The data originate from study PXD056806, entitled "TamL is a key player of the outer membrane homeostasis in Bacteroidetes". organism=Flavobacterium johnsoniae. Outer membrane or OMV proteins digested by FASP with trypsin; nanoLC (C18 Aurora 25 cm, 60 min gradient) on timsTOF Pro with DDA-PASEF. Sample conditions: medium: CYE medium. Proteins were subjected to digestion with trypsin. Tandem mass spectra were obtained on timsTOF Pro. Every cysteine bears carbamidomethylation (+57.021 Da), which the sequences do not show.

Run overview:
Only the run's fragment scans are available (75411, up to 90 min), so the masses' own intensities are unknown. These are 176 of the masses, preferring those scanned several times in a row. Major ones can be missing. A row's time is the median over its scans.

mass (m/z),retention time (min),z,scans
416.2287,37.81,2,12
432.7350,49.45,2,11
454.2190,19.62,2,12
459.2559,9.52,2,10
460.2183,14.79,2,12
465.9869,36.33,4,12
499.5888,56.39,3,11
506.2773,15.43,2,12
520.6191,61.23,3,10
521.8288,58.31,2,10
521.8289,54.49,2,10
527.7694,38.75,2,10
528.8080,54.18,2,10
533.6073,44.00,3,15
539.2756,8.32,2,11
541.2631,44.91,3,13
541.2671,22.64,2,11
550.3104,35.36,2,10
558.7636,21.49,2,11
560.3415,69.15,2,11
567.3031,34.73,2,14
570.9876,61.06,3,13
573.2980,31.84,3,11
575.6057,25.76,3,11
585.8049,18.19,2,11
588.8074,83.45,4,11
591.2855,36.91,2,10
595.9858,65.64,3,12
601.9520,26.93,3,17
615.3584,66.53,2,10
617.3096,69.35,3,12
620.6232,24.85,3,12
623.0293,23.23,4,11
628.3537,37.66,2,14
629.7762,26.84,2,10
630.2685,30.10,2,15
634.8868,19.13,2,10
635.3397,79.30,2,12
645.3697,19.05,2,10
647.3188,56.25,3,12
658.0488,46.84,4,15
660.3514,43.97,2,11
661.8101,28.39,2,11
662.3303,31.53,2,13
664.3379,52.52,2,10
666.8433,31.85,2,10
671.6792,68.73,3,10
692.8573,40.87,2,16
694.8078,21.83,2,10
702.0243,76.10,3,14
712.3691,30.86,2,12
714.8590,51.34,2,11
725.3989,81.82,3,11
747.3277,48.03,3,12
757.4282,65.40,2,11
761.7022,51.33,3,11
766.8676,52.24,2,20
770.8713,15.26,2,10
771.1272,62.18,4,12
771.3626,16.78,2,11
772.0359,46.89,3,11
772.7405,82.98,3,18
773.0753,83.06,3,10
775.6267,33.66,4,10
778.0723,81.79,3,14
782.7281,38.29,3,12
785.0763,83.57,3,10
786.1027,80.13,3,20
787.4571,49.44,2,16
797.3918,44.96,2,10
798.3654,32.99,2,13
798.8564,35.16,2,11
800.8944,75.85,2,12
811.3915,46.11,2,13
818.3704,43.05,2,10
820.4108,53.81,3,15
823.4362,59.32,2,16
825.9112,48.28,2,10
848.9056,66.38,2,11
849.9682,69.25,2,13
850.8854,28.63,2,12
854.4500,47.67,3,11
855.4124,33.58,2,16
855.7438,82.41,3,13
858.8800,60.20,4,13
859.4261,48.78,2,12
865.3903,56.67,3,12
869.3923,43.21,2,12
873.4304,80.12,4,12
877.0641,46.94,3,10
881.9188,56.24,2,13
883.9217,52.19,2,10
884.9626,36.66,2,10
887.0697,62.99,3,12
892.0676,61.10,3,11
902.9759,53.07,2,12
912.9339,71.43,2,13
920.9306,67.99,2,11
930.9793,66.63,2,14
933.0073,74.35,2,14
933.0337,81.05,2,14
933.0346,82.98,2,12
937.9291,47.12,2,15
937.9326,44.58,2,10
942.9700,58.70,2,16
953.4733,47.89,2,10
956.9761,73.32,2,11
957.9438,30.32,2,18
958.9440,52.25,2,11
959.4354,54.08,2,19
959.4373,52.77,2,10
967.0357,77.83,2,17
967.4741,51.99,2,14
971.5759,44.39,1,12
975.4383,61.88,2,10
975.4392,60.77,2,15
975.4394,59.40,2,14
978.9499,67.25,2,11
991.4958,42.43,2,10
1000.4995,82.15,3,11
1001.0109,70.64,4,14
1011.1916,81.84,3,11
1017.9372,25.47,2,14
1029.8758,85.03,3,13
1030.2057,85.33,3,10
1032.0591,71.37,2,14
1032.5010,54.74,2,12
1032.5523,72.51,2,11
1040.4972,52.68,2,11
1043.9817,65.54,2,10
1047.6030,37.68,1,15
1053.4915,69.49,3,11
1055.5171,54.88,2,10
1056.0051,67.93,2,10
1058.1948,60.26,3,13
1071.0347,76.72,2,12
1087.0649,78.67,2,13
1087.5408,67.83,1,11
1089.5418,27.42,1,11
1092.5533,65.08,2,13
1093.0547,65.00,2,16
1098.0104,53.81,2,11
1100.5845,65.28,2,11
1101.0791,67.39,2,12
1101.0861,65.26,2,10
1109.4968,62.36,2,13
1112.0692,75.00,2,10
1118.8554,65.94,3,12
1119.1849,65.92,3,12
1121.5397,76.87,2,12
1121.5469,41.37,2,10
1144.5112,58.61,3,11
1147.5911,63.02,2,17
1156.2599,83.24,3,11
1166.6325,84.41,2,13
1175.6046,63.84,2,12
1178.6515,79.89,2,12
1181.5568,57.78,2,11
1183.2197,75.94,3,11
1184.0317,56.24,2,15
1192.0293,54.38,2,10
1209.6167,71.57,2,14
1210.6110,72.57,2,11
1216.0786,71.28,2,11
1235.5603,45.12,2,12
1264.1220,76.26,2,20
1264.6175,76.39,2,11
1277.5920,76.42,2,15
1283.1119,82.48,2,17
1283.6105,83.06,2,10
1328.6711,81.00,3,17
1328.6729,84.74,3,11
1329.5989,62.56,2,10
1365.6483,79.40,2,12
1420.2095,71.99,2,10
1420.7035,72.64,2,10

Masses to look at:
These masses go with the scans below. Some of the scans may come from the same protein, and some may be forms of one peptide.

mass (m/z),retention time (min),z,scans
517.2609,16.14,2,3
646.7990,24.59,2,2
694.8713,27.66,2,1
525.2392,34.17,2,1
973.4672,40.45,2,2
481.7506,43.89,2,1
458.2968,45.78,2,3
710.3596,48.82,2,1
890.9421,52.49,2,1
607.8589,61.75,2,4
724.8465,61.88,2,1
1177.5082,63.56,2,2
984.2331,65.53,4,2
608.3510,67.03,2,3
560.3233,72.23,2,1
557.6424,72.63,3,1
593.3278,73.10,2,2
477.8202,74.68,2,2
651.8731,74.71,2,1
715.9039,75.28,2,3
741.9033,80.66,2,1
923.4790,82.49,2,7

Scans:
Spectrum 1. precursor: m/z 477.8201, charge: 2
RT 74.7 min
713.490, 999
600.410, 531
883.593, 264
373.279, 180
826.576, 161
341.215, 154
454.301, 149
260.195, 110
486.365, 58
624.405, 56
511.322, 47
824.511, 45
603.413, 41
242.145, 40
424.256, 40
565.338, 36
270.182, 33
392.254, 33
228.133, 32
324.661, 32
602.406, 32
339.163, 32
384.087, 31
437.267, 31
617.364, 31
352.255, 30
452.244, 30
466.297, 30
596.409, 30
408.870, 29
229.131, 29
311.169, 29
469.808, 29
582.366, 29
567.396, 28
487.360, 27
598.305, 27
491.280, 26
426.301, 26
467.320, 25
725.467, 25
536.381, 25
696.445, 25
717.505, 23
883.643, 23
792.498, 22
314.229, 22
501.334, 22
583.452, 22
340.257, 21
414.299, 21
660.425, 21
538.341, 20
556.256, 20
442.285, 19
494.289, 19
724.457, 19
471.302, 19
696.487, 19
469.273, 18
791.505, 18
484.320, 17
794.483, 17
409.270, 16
Assignment: AGIINIILK, near certain, 99%
What each peak is:
228.133 internal-IN
260.195 y2
340.257 internal-IIL
341.215 internal-IIN
373.279 y3
452.244 b5-NH3
454.301 internal-IINI
469.273 b5
486.365 y4
565.338 b6-NH3
582.366 b6
600.410 y5
713.490 y6
791.505 b8-NH3
826.576 y7
883.593 y8

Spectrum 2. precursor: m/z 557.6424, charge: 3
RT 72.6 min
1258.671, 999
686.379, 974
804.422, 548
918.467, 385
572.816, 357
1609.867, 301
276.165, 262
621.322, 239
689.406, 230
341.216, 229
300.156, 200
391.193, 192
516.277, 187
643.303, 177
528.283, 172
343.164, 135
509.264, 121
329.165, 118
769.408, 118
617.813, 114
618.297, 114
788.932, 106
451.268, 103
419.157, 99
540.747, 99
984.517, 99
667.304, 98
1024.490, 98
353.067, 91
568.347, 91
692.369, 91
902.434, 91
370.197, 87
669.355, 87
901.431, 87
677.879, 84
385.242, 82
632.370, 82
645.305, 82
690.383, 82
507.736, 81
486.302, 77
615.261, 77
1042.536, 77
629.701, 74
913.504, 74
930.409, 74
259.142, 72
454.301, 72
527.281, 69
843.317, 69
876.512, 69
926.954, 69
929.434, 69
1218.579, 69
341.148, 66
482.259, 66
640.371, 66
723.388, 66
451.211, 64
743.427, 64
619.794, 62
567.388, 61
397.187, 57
Assignment: ADILNLLNDGKIDTR, near certain, 99%
What each peak is:
259.142 y2-NH3
276.165 y2
300.156 b3
341.216 internal-ILN
343.164 internal-LND
391.193 y3
454.301 internal-ILNL
509.264 b5-H2O
516.277 y9^2
527.281 b5
572.816 y10^2
621.322 y11-NH3^2
632.370 y5
640.371 b6
677.879 y12-NH3^2
686.379 y12^2
689.406 y6
804.422 y7
901.431 y8-NH3
902.434 y8-NH3 iso1
918.467 y8
1258.671 y11

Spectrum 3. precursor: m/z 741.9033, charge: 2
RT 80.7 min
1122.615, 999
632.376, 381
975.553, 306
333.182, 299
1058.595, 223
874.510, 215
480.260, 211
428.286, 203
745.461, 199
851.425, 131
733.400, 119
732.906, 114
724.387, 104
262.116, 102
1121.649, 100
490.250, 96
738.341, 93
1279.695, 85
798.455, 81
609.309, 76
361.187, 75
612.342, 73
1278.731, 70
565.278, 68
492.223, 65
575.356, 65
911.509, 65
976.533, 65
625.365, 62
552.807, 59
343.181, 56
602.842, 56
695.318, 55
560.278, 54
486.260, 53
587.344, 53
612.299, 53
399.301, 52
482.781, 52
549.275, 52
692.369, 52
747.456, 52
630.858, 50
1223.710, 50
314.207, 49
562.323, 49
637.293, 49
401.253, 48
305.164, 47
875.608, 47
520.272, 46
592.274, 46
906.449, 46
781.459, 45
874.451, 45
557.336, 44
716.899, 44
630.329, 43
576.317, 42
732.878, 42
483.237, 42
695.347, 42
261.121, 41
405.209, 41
Assignment: GFGVFTELGFPIAK, toss-up, 50%; or GFGVFTEIGFPIAK, toss-up, 50%
The I/L forms fit the peaks equally well.
What each peak is, taking the likeliest candidate:
262.116 b3
314.207 y3-NH3
343.181 b4-H2O
361.187 b4
428.286 y4
490.250 b5-H2O
552.807 y10-H2O^2
575.356 y5
602.842 y11-NH3^2
609.309 b6
630.858 y12-H2O^2
632.376 y6
732.906 precursor-H2O^2
733.400 precursor-NH3^2
738.341 b7
745.461 y7
851.425 b8
874.510 y8
975.553 y9
1122.615 y10
1278.731 y12

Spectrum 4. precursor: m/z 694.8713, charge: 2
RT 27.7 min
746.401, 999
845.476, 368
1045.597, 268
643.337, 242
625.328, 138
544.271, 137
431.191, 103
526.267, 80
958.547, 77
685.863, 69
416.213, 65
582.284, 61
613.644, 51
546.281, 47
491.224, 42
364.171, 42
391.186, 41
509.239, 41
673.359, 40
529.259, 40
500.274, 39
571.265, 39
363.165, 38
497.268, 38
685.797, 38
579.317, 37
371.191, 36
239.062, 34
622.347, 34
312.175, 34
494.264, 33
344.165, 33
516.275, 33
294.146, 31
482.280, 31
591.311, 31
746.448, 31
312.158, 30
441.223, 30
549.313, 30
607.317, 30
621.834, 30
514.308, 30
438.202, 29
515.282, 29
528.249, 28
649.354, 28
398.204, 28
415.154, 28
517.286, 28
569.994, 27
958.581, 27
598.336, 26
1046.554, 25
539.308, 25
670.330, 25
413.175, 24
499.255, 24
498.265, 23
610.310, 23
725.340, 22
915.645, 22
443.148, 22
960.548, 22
Assignment: GASQSIVPTTTGAAK, very likely, 90%
What each peak is:
413.175 b5-H2O
416.213 internal-SQSI
431.191 b5
516.275 a6
526.267 b6-H2O
529.259 internal-PTTTGA
544.271 b6
621.834 y13-H2O^2
625.328 b7-H2O
643.337 b7
649.354 y7
685.863 precursor-H2O^2
746.401 y8
845.476 y9
958.547 y10
1045.597 y11

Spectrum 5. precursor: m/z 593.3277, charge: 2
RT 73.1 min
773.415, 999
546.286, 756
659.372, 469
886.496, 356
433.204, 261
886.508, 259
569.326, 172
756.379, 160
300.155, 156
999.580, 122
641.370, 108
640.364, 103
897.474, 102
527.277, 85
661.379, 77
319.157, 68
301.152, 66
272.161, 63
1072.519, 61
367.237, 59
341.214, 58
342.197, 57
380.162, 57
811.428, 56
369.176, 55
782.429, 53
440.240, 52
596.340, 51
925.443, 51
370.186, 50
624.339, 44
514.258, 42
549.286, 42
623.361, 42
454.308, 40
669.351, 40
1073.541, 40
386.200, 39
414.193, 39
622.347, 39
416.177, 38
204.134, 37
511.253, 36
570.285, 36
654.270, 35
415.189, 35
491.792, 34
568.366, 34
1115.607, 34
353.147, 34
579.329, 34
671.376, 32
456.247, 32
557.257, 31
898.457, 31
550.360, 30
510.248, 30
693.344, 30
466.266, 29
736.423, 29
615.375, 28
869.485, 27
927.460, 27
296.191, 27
Relative to scan 2, this peptide measures about 485.26 Da lighter. Shared peaks include that scan's b3, b5 and b6. Shifted by that mass: scan 2's y7 to 319.157 (y3 here), y8 to 433.204 (y4 here), y11 to 773.415 (y7 here).
Assignment: ADILNLLNDGK, near certain, 99%
What each peak is:
204.134 y2
272.161 a3
300.155 b3
301.152 y3-H2O
319.157 y3
415.189 y4-H2O
416.177 y4-NH3
433.204 y4
456.247 internal-DILN
510.248 b5-NH3
527.277 b5
546.286 y5
549.286 y10-NH3^2
622.347 b6-H2O
640.364 b6
641.370 y6-H2O
659.372 y6
736.423 b7-NH3
756.379 y7-NH3
773.415 y7
886.496 y8
999.580 y9

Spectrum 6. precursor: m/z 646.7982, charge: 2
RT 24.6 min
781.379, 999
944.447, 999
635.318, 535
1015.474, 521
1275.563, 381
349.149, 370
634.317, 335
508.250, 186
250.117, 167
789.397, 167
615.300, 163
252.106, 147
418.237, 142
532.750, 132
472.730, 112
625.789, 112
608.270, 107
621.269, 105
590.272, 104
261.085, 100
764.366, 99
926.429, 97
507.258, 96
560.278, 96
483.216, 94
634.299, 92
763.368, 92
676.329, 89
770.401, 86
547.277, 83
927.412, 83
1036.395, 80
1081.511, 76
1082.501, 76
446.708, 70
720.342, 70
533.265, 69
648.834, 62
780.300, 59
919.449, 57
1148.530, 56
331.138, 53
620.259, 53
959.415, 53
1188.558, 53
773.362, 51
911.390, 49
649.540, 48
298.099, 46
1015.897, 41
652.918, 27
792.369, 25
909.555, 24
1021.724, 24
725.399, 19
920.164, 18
Assignment: NYAYFTDRDK, near certain, 99%
What each peak is:
250.117 a2
261.085 b2-NH3
331.138 b3-H2O
349.149 b3
418.237 y3
472.730 y7^2
508.250 y8^2
533.265 y4
634.317 y5
763.368 y6-H2O
764.366 y6-NH3
781.379 y6
926.429 y7-H2O
927.412 y7-NH3
944.447 y7
1015.474 y8

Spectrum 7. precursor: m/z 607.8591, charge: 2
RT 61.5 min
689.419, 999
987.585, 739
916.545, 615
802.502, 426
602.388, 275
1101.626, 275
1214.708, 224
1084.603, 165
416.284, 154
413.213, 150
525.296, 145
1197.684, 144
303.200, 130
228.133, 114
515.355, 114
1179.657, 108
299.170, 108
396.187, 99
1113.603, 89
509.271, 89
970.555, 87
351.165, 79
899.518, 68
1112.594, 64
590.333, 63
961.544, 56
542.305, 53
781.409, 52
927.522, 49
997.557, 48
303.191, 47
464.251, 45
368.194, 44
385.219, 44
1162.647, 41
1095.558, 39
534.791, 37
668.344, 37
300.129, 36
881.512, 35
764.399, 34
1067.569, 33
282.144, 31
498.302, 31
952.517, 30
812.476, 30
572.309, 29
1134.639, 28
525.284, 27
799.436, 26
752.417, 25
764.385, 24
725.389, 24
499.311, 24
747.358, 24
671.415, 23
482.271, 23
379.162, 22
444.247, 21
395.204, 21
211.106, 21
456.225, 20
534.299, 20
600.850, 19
Assignment: INANLSSVIGVK, near certain, 99%
What each peak is:
211.106 b2-NH3
228.133 b2
282.144 b3-NH3
299.170 b3
300.129 internal-NAN
303.200 y3
385.219 a4
395.204 b4-H2O
396.187 b4-NH3
413.213 b4
416.284 y4
509.271 b5-NH3
515.355 y5
542.305 y11-H2O^2
602.388 y6
671.415 y7-H2O
689.419 y7
781.409 b8-H2O
799.436 b8
802.502 y8
899.518 y9-NH3
916.545 y9
952.517 b10-NH3
970.555 y10-NH3
987.585 y10
1084.603 y11-NH3
1101.626 y11
1214.708 precursor

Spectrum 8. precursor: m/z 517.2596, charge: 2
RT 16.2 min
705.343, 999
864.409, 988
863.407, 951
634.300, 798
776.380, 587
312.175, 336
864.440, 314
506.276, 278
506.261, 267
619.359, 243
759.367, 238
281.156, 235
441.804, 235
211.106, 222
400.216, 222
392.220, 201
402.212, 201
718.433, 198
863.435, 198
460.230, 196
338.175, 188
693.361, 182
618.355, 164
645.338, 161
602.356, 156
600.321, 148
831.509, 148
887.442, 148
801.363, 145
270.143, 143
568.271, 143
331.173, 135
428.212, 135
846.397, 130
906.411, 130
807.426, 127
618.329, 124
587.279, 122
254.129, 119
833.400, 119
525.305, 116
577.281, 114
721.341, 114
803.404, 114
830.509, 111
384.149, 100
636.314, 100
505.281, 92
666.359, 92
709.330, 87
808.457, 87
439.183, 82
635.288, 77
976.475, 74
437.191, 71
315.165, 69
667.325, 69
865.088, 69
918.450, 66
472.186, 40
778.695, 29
Assignment: AVSAAGLDDSK, near certain, 99%
What each peak is:
400.216 b5
577.281 y5
634.300 y6
705.343 y7
759.367 y8-NH3
776.380 y8
846.397 y9-NH3
863.407 y9
864.409 y9 iso1

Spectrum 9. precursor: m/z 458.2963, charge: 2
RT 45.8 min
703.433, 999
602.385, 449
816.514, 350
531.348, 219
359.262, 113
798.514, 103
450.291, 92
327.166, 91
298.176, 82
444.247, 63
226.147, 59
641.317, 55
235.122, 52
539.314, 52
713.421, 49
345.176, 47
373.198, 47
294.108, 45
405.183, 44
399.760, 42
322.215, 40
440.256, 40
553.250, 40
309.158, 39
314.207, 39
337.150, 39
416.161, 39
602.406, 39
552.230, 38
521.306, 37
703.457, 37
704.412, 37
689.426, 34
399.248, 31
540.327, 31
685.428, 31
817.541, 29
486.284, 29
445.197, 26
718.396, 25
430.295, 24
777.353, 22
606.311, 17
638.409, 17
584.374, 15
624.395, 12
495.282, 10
Assignment: VLTATAVLK, near certain, 99%
What each peak is:
314.207 b3
345.176 internal-TATA
359.262 y3
399.760 y8-H2O^2
430.295 y4
486.284 b5
531.348 y5
539.314 b6-H2O
584.374 y6-H2O
602.385 y6
685.428 y7-H2O
703.433 y7
798.514 y8-H2O
816.514 y8

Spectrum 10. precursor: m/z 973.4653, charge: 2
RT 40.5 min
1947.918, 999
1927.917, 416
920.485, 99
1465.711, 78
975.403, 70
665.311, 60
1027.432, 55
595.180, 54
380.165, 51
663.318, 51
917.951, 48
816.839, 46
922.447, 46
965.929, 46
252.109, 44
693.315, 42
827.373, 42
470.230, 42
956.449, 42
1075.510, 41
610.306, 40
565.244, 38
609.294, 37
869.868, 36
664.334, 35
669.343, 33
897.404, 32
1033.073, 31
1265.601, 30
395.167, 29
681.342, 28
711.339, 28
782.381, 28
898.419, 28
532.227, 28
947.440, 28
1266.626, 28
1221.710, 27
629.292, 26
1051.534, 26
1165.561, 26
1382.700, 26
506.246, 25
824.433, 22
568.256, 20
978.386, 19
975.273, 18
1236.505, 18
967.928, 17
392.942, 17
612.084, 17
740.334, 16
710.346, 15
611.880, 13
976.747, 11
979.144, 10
Assignment: NHQTSITDEPLTSNNFK, near certain, 99%
What each peak is:
252.109 b2
380.165 b3
568.256 b5
609.294 y5
663.318 b6-H2O
693.315 y6-NH3
710.346 y6
782.381 b7
897.404 b8
920.485 y8
1265.601 y11
1465.711 y13

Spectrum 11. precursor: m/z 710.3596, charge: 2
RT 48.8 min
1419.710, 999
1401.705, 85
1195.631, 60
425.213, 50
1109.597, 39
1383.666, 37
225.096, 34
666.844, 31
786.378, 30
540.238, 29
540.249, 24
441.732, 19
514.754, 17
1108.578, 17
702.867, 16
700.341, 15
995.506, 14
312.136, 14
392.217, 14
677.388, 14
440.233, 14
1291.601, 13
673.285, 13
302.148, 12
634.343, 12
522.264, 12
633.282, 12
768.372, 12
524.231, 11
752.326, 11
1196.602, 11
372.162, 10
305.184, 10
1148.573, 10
Assignment: SHSIDFVIESTGK, near certain, 99%
What each peak is:
225.096 b2
305.184 y3
312.136 b3
392.217 y4
425.213 b4
514.754 b9^2
540.238 b5
634.343 y6
666.844 y12^2
768.372 b7-H2O
786.378 b7
995.506 y9
1108.578 y10
1195.631 y11
1419.710 precursor

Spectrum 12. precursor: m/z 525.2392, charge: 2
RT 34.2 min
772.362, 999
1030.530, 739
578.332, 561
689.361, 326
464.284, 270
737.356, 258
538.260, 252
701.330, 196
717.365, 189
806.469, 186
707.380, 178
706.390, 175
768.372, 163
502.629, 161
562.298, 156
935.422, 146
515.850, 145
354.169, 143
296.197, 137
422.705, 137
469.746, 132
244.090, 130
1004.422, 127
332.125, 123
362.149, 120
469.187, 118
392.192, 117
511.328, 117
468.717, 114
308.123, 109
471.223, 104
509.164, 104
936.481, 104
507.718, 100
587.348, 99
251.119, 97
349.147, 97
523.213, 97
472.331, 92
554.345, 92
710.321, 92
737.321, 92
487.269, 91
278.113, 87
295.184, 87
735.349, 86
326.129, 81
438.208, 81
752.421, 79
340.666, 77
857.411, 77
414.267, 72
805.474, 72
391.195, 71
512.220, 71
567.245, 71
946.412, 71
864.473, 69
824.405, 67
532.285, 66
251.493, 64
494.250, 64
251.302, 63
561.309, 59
Against scan 6, this peptide measures about 243.12 Da lighter. The peaks in common include scan 6's b3. Shifted by that mass: that scan's y5 to 391.195 (y3 here), y6 to 538.260 (y4 here), y7 to 701.330 (y5 here), y8 to 772.362 (y6 here).
Assignment: NYAYFTDR, near certain, 99%
What each peak is:
278.113 b2
332.125 b3-NH3
349.147 b3
391.195 y3
512.220 b4
538.260 y4
701.330 y5
772.362 y6
935.422 y7

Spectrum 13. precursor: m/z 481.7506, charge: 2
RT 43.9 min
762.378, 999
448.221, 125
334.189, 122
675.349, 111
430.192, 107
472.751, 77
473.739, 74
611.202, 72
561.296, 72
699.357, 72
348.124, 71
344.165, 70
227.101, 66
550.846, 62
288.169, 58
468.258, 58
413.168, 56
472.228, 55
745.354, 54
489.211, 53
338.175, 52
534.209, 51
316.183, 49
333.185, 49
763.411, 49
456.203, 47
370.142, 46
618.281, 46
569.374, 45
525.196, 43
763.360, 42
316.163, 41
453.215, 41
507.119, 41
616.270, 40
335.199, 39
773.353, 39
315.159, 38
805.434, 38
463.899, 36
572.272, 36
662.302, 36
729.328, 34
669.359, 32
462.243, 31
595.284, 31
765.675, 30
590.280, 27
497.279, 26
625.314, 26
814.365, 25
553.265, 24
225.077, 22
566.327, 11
Assignment: SISNLDWK, very likely, 95%
What each peak is:
316.163 y2-NH3
338.175 y5^2
430.192 internal-SNLD
448.221 y3
472.751 precursor-H2O^2
497.279 b5-H2O
561.296 y4
675.349 y5
745.354 y6-NH3
762.378 y6

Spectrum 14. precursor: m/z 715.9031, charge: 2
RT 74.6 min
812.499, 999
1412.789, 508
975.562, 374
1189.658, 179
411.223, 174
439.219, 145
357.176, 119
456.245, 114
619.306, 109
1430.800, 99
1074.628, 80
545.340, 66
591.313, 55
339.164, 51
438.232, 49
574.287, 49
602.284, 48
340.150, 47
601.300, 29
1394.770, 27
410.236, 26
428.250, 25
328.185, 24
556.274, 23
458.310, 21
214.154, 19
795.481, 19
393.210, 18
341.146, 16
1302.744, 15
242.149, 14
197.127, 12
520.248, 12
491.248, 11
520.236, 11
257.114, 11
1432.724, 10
Assignment: QLDVYPGLSLGLR, near certain, 99%
What each peak is:
214.154 a2
242.149 b2
328.185 internal-LDV
339.164 b3-H2O
340.150 b3-NH3
357.176 b3
428.250 a4
438.232 b4-H2O
439.219 b4-NH3
456.245 b4
458.310 y4
491.248 internal-LDVY
545.340 y5
591.313 a5
601.300 b5-H2O
602.284 b5-NH3
619.306 b5
795.481 y8-NH3
812.499 y8
975.562 y9
1074.628 y10
1189.658 y11
1302.744 y12
1430.800 precursor

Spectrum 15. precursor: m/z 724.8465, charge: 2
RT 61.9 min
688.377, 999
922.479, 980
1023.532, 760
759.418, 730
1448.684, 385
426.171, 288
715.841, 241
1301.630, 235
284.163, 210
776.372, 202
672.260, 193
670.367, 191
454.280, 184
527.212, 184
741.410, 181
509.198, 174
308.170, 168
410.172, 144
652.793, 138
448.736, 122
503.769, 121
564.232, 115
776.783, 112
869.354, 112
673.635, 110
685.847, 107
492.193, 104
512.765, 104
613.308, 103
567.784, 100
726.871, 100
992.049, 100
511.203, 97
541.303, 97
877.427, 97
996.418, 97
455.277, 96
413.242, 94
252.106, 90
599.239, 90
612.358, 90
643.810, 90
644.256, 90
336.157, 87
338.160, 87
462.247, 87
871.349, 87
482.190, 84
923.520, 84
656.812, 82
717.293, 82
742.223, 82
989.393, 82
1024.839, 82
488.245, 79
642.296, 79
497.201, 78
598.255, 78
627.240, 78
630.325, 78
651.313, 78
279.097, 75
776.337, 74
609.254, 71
Assignment: FDYTYAFSGLHK, near certain, 99%
What each peak is:
279.097 internal-DY
308.170 internal-GLH
336.157 internal-TYA
426.171 b3
454.280 y4
509.198 b4-H2O
527.212 b4
541.303 y5
642.296 y11-H2O^2
651.313 y11^2
670.367 y6-H2O
672.260 b5-H2O
688.377 y6
715.841 precursor-H2O^2
741.410 y7-H2O
759.418 y7
922.479 y8
1023.532 y9
1301.630 y11
1448.684 precursor

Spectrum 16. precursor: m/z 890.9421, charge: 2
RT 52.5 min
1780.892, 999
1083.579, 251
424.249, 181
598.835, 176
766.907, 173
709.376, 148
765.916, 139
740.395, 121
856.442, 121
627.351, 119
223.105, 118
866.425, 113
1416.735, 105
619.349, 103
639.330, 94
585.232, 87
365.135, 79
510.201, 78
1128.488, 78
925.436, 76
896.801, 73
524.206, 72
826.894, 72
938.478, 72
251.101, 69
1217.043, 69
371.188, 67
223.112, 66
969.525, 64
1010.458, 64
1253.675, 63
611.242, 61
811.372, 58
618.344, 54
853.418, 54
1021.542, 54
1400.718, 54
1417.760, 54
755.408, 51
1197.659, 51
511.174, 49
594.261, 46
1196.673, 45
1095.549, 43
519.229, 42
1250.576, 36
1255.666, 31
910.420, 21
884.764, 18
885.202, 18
Assignment: SYNYGLNITHSAELAK, near certain, 99%
What each peak is:
223.105 a2
251.101 b2
510.201 b4-H2O
511.174 b4-NH3
585.232 b5
598.835 y11^2
618.344 y6
627.351 y12^2
755.408 y7
856.442 y8
925.436 b8
969.525 y9
1083.579 y10
1196.673 y11
1250.576 b11
1253.675 y12
1416.735 y13
1780.892 precursor

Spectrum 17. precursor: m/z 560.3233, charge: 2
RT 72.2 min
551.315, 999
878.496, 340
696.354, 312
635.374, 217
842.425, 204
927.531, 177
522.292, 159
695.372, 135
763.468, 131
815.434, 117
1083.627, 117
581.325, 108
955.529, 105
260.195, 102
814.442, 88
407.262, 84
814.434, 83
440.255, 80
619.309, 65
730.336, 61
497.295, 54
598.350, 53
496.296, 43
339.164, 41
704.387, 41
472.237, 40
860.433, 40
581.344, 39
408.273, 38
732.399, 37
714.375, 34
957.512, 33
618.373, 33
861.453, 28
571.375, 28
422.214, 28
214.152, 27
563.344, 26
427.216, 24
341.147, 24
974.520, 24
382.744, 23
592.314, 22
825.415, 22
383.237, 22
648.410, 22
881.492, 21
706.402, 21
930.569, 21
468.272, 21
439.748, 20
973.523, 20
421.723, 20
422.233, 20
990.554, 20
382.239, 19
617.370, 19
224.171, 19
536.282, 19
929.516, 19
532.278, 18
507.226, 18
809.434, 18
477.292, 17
Assignment: none found

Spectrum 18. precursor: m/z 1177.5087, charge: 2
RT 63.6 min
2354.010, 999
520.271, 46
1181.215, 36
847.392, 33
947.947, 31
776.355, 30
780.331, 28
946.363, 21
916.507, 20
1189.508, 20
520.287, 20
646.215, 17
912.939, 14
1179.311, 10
Assignment: TDENADHYVVEFSPDDPEFK, toss-up, 60%; or something else, toss-up, 40%
What each peak is:
520.271 y4
847.392 y7
946.363 b8
947.947 y16^2
2354.010 precursor

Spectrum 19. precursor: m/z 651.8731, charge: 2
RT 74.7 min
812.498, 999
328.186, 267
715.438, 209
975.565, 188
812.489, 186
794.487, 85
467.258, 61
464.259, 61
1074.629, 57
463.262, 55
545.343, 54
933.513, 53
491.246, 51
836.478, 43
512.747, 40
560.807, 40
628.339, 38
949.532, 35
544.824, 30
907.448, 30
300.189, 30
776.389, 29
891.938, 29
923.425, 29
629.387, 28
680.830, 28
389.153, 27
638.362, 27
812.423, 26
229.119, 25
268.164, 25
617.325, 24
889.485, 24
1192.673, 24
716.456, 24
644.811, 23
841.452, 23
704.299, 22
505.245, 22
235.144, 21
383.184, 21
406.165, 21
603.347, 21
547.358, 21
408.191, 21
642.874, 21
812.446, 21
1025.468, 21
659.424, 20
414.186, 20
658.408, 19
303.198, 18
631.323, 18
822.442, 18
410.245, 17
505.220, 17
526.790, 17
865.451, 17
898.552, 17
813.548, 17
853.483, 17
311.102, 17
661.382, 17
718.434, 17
Relative to scan 14, this peptide measures about 128.06 Da lighter. Shared peaks include scan 14's y5, y8, y9 and y10. Moved by the same mass: scan 14's b3 to 229.119 (b2 here), b4 to 328.186 (b3 here), b5 to 491.246 (b4 here).
Assignment: LDVYPGLSLGLR, very likely, 90%
What each peak is:
229.119 b2
268.164 internal-PGL
300.189 a3
328.186 b3
491.246 b4
545.343 y5
642.874 precursor-H2O^2
715.438 y7
794.487 y8-H2O
812.498 y8
975.565 y9
1074.629 y10

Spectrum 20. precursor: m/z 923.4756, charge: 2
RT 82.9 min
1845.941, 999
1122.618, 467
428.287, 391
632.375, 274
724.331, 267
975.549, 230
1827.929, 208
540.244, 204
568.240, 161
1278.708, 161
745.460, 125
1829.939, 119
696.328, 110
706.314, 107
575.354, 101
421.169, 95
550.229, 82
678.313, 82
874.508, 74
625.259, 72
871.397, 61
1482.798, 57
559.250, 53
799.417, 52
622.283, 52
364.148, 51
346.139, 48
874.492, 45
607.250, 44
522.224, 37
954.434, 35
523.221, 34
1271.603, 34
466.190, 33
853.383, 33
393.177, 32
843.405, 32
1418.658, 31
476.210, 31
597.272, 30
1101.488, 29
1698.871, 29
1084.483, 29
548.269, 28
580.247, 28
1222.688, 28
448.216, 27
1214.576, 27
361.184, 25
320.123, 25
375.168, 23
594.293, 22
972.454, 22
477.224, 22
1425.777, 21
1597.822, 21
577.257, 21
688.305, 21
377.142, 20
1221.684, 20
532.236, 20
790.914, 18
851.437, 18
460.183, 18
Assignment: FTDGFGVFTELGFPIAK, toss-up, 50%; or FTDGFGVFTEIGFPIAK, toss-up, 50%
The I/L forms fit the peaks equally well.
What each peak is, taking the likeliest candidate:
320.123 internal-DGF
346.139 b3-H2O
361.184 internal-GFGV
364.148 b3
377.142 internal-DGFG
393.177 a4
421.169 b4
428.287 y4
540.244 a5
550.229 b5-H2O
568.240 b5
575.354 y5
607.250 b6-H2O
625.259 b6
632.375 y6
706.314 b7-H2O
724.331 b7
745.460 y7
799.417 y15^2
843.405 a8
853.383 b8-H2O
871.397 b8
874.508 y8
954.434 b9-H2O
972.454 b9
975.549 y9
1101.488 b10
1122.618 y10
1214.576 b11
1221.684 y11
1222.688 y11 iso1
1271.603 b12
1278.708 y12
1418.658 b13
1425.777 y13
1482.798 y14
1597.822 y15
1698.871 y16
1845.941 precursor

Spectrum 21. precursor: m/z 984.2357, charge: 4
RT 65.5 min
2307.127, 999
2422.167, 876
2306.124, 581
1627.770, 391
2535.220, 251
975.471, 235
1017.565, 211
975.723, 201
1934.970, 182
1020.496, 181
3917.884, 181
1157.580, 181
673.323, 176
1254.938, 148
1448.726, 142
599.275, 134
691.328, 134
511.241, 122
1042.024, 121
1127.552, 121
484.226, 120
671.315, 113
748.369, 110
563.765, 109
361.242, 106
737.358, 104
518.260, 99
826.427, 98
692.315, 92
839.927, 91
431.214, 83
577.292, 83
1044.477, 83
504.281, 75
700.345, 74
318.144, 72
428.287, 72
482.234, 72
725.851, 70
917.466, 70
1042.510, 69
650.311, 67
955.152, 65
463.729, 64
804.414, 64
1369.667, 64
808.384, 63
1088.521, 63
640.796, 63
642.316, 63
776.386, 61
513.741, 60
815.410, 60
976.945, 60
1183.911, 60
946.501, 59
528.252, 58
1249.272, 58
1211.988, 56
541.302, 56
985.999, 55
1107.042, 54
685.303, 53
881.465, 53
Assignment: ATTNNNRPDAAATTLDPQFANAAGGDFTLGNQTLKDNK, very likely, 90%
What each peak is:
431.214 internal-TTLD
504.281 y4
528.252 b10^2
563.765 b11^2
599.275 b12^2
640.796 b13-H2O^2
691.328 b14-H2O^2
700.345 b14^2
737.358 y21^3
748.369 b15-NH3^2
804.414 y15^2
839.927 y16^2
1627.770 b16
1934.970 y19
2307.127 y22
2422.167 y23
2535.220 y24

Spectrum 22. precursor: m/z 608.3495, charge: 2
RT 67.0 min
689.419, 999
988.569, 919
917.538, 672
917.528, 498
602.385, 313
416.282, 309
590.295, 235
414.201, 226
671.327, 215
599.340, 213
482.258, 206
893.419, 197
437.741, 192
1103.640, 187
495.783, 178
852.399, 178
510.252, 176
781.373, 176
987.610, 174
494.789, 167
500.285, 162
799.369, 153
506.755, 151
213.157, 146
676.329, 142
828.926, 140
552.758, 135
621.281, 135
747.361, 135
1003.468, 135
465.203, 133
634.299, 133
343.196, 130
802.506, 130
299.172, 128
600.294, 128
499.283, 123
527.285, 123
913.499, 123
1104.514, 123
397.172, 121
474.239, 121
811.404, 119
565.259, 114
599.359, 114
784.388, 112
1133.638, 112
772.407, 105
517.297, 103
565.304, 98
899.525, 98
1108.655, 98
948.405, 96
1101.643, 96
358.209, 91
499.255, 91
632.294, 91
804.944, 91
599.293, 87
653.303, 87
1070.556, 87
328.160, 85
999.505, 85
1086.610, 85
Against scan 7, the neutral mass is about 0.98 Da heavier. Shared peaks include that scan's b3, y4, y6, y7 and y8. Shifted by that mass: that scan's b4 to 414.201, y9 to 917.528, y10 to 988.569.
Assignment: INAN[Deamidated]LSSVIGVK, near certain, 98%
What each peak is:
299.172 b3
397.172 b4-NH3
414.201 b4
416.282 y4
494.789 y10^2
510.252 b5-NH3
527.285 b5
599.340 precursor-H2O^2
602.385 y6
689.419 y7
802.506 y8
899.525 y9-H2O
913.499 b9
917.528 y9
988.569 y10

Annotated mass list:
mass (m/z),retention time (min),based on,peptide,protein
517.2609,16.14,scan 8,AVSAAGLDDSK,"Fibronectin, type III domain protein (A5FNJ9)"
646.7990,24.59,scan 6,NYAYFTDRDK,"CubicO group peptidase, beta-lactamase class C family (A0A1M5J2I6)"
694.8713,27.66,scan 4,GASQSIVPTTTGAAK,Glyceraldehyde 3-phosphate dehydrogenase (A0A1M5KU26)
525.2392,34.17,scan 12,NYAYFTDR,"CubicO group peptidase, beta-lactamase class C family (A0A1M5J2I6)"
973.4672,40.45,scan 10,NHQTSITDEPLTSNNFK,TonB-dependent receptor (A5FJS9)
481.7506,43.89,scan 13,SISNLDWK,Glyceraldehyde 3-phosphate dehydrogenase (A0A1M5KU26)
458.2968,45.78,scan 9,VLTATAVLK,"CubicO group peptidase, beta-lactamase class C family (A0A1M5J2I6)"
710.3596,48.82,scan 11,SHSIDFVIESTGK,Glyceraldehyde 3-phosphate dehydrogenase (A0A1M5KU26)
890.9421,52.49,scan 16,SYNYGLNITHSAELAK,TonB-dependent receptor (A5FJS9)
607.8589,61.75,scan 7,INANLSSVIGVK,Outer membrane protein beta-barrel domain-containing protein (A0A1M5RBA5)
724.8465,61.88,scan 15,FDYTYAFSGLHK,TonB-dependent receptor (A5FJS9)
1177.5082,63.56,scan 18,TDENADHYVVEFSPDDPEFK (uncertain),"Fibronectin, type III domain protein (A5FNJ9), if the peptide is right"
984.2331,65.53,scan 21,ATTNNNRPDAAATTLDPQFANAAGGDFTLGNQTLKDNK,"Fibronectin, type III domain protein (A5FNJ9)"
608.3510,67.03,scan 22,INAN[Deamidated]LSSVIGVK,Outer membrane protein beta-barrel domain-containing protein (A0A1M5RBA5)
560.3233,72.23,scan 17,not assigned,-
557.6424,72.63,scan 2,ADILNLLNDGKIDTR,"Membrane associated serine protease, rhomboid family (A0A1M7DN77)"
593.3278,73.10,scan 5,ADILNLLNDGK,"Membrane associated serine protease, rhomboid family (A0A1M7DN77)"
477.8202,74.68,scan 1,AGIINIILK,TonB-dependent receptor (A5FJS9)
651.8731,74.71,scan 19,LDVYPGLSLGLR,Outer membrane protein beta-barrel domain-containing protein (A0A1M5RBA5)
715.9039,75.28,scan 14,QLDVYPGLSLGLR,Outer membrane protein beta-barrel domain-containing protein (A0A1M5RBA5)
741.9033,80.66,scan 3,GFGVFTELGFPIAK (I or L uncertain),Outer membrane protein beta-barrel domain-containing protein (A0A1M5RBA5)
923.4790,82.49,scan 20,FTDGFGVFTELGFPIAK (I or L uncertain),Outer membrane protein beta-barrel domain-containing protein (A0A1M5RBA5)

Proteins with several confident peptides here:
- Scans 1, 10, 15 and 16: 4 peptides of TonB-dependent receptor (Fjoh_1515, A5FJS9). These scans cover residues 142-150, 222-238, 294-305 and 562-577 of its 705 residues.
- Scans 2 and 5: 2 peptides of Membrane associated serine protease, rhomboid family (SAMN05444388_103193, A0A1M7DN77). These scans cover residues 121-135 of its 249 residues.
- Scans 3, 7, 14, 19, 20 and 22: 5 peptides of Outer membrane protein beta-barrel domain-containing protein (SAMN05444388_10882, A0A1M5RBA5). These scans cover residues 99-123 and 135-151 of its 177 residues.
- Scans 4, 11 and 13: 3 peptides of Glyceraldehyde 3-phosphate dehydrogenase (SAMN05444388_103213, A0A1M5KU26). These scans cover residues 79-99 and 200-214 of its 332 residues.
- Scans 6, 9 and 12: 3 peptides of CubicO group peptidase, beta-lactamase class C family (SAMN05444388_102346, A0A1M5J2I6). These scans cover residues 120-128 and 167-176 of its 398 residues.
- Scans 8 and 21: 2 peptides of Fibronectin, type III domain protein (Fjoh_0183, A5FNJ9). These scans cover residues 114-124 and 477-514 of its 522 residues. Scan 18 may belong here too.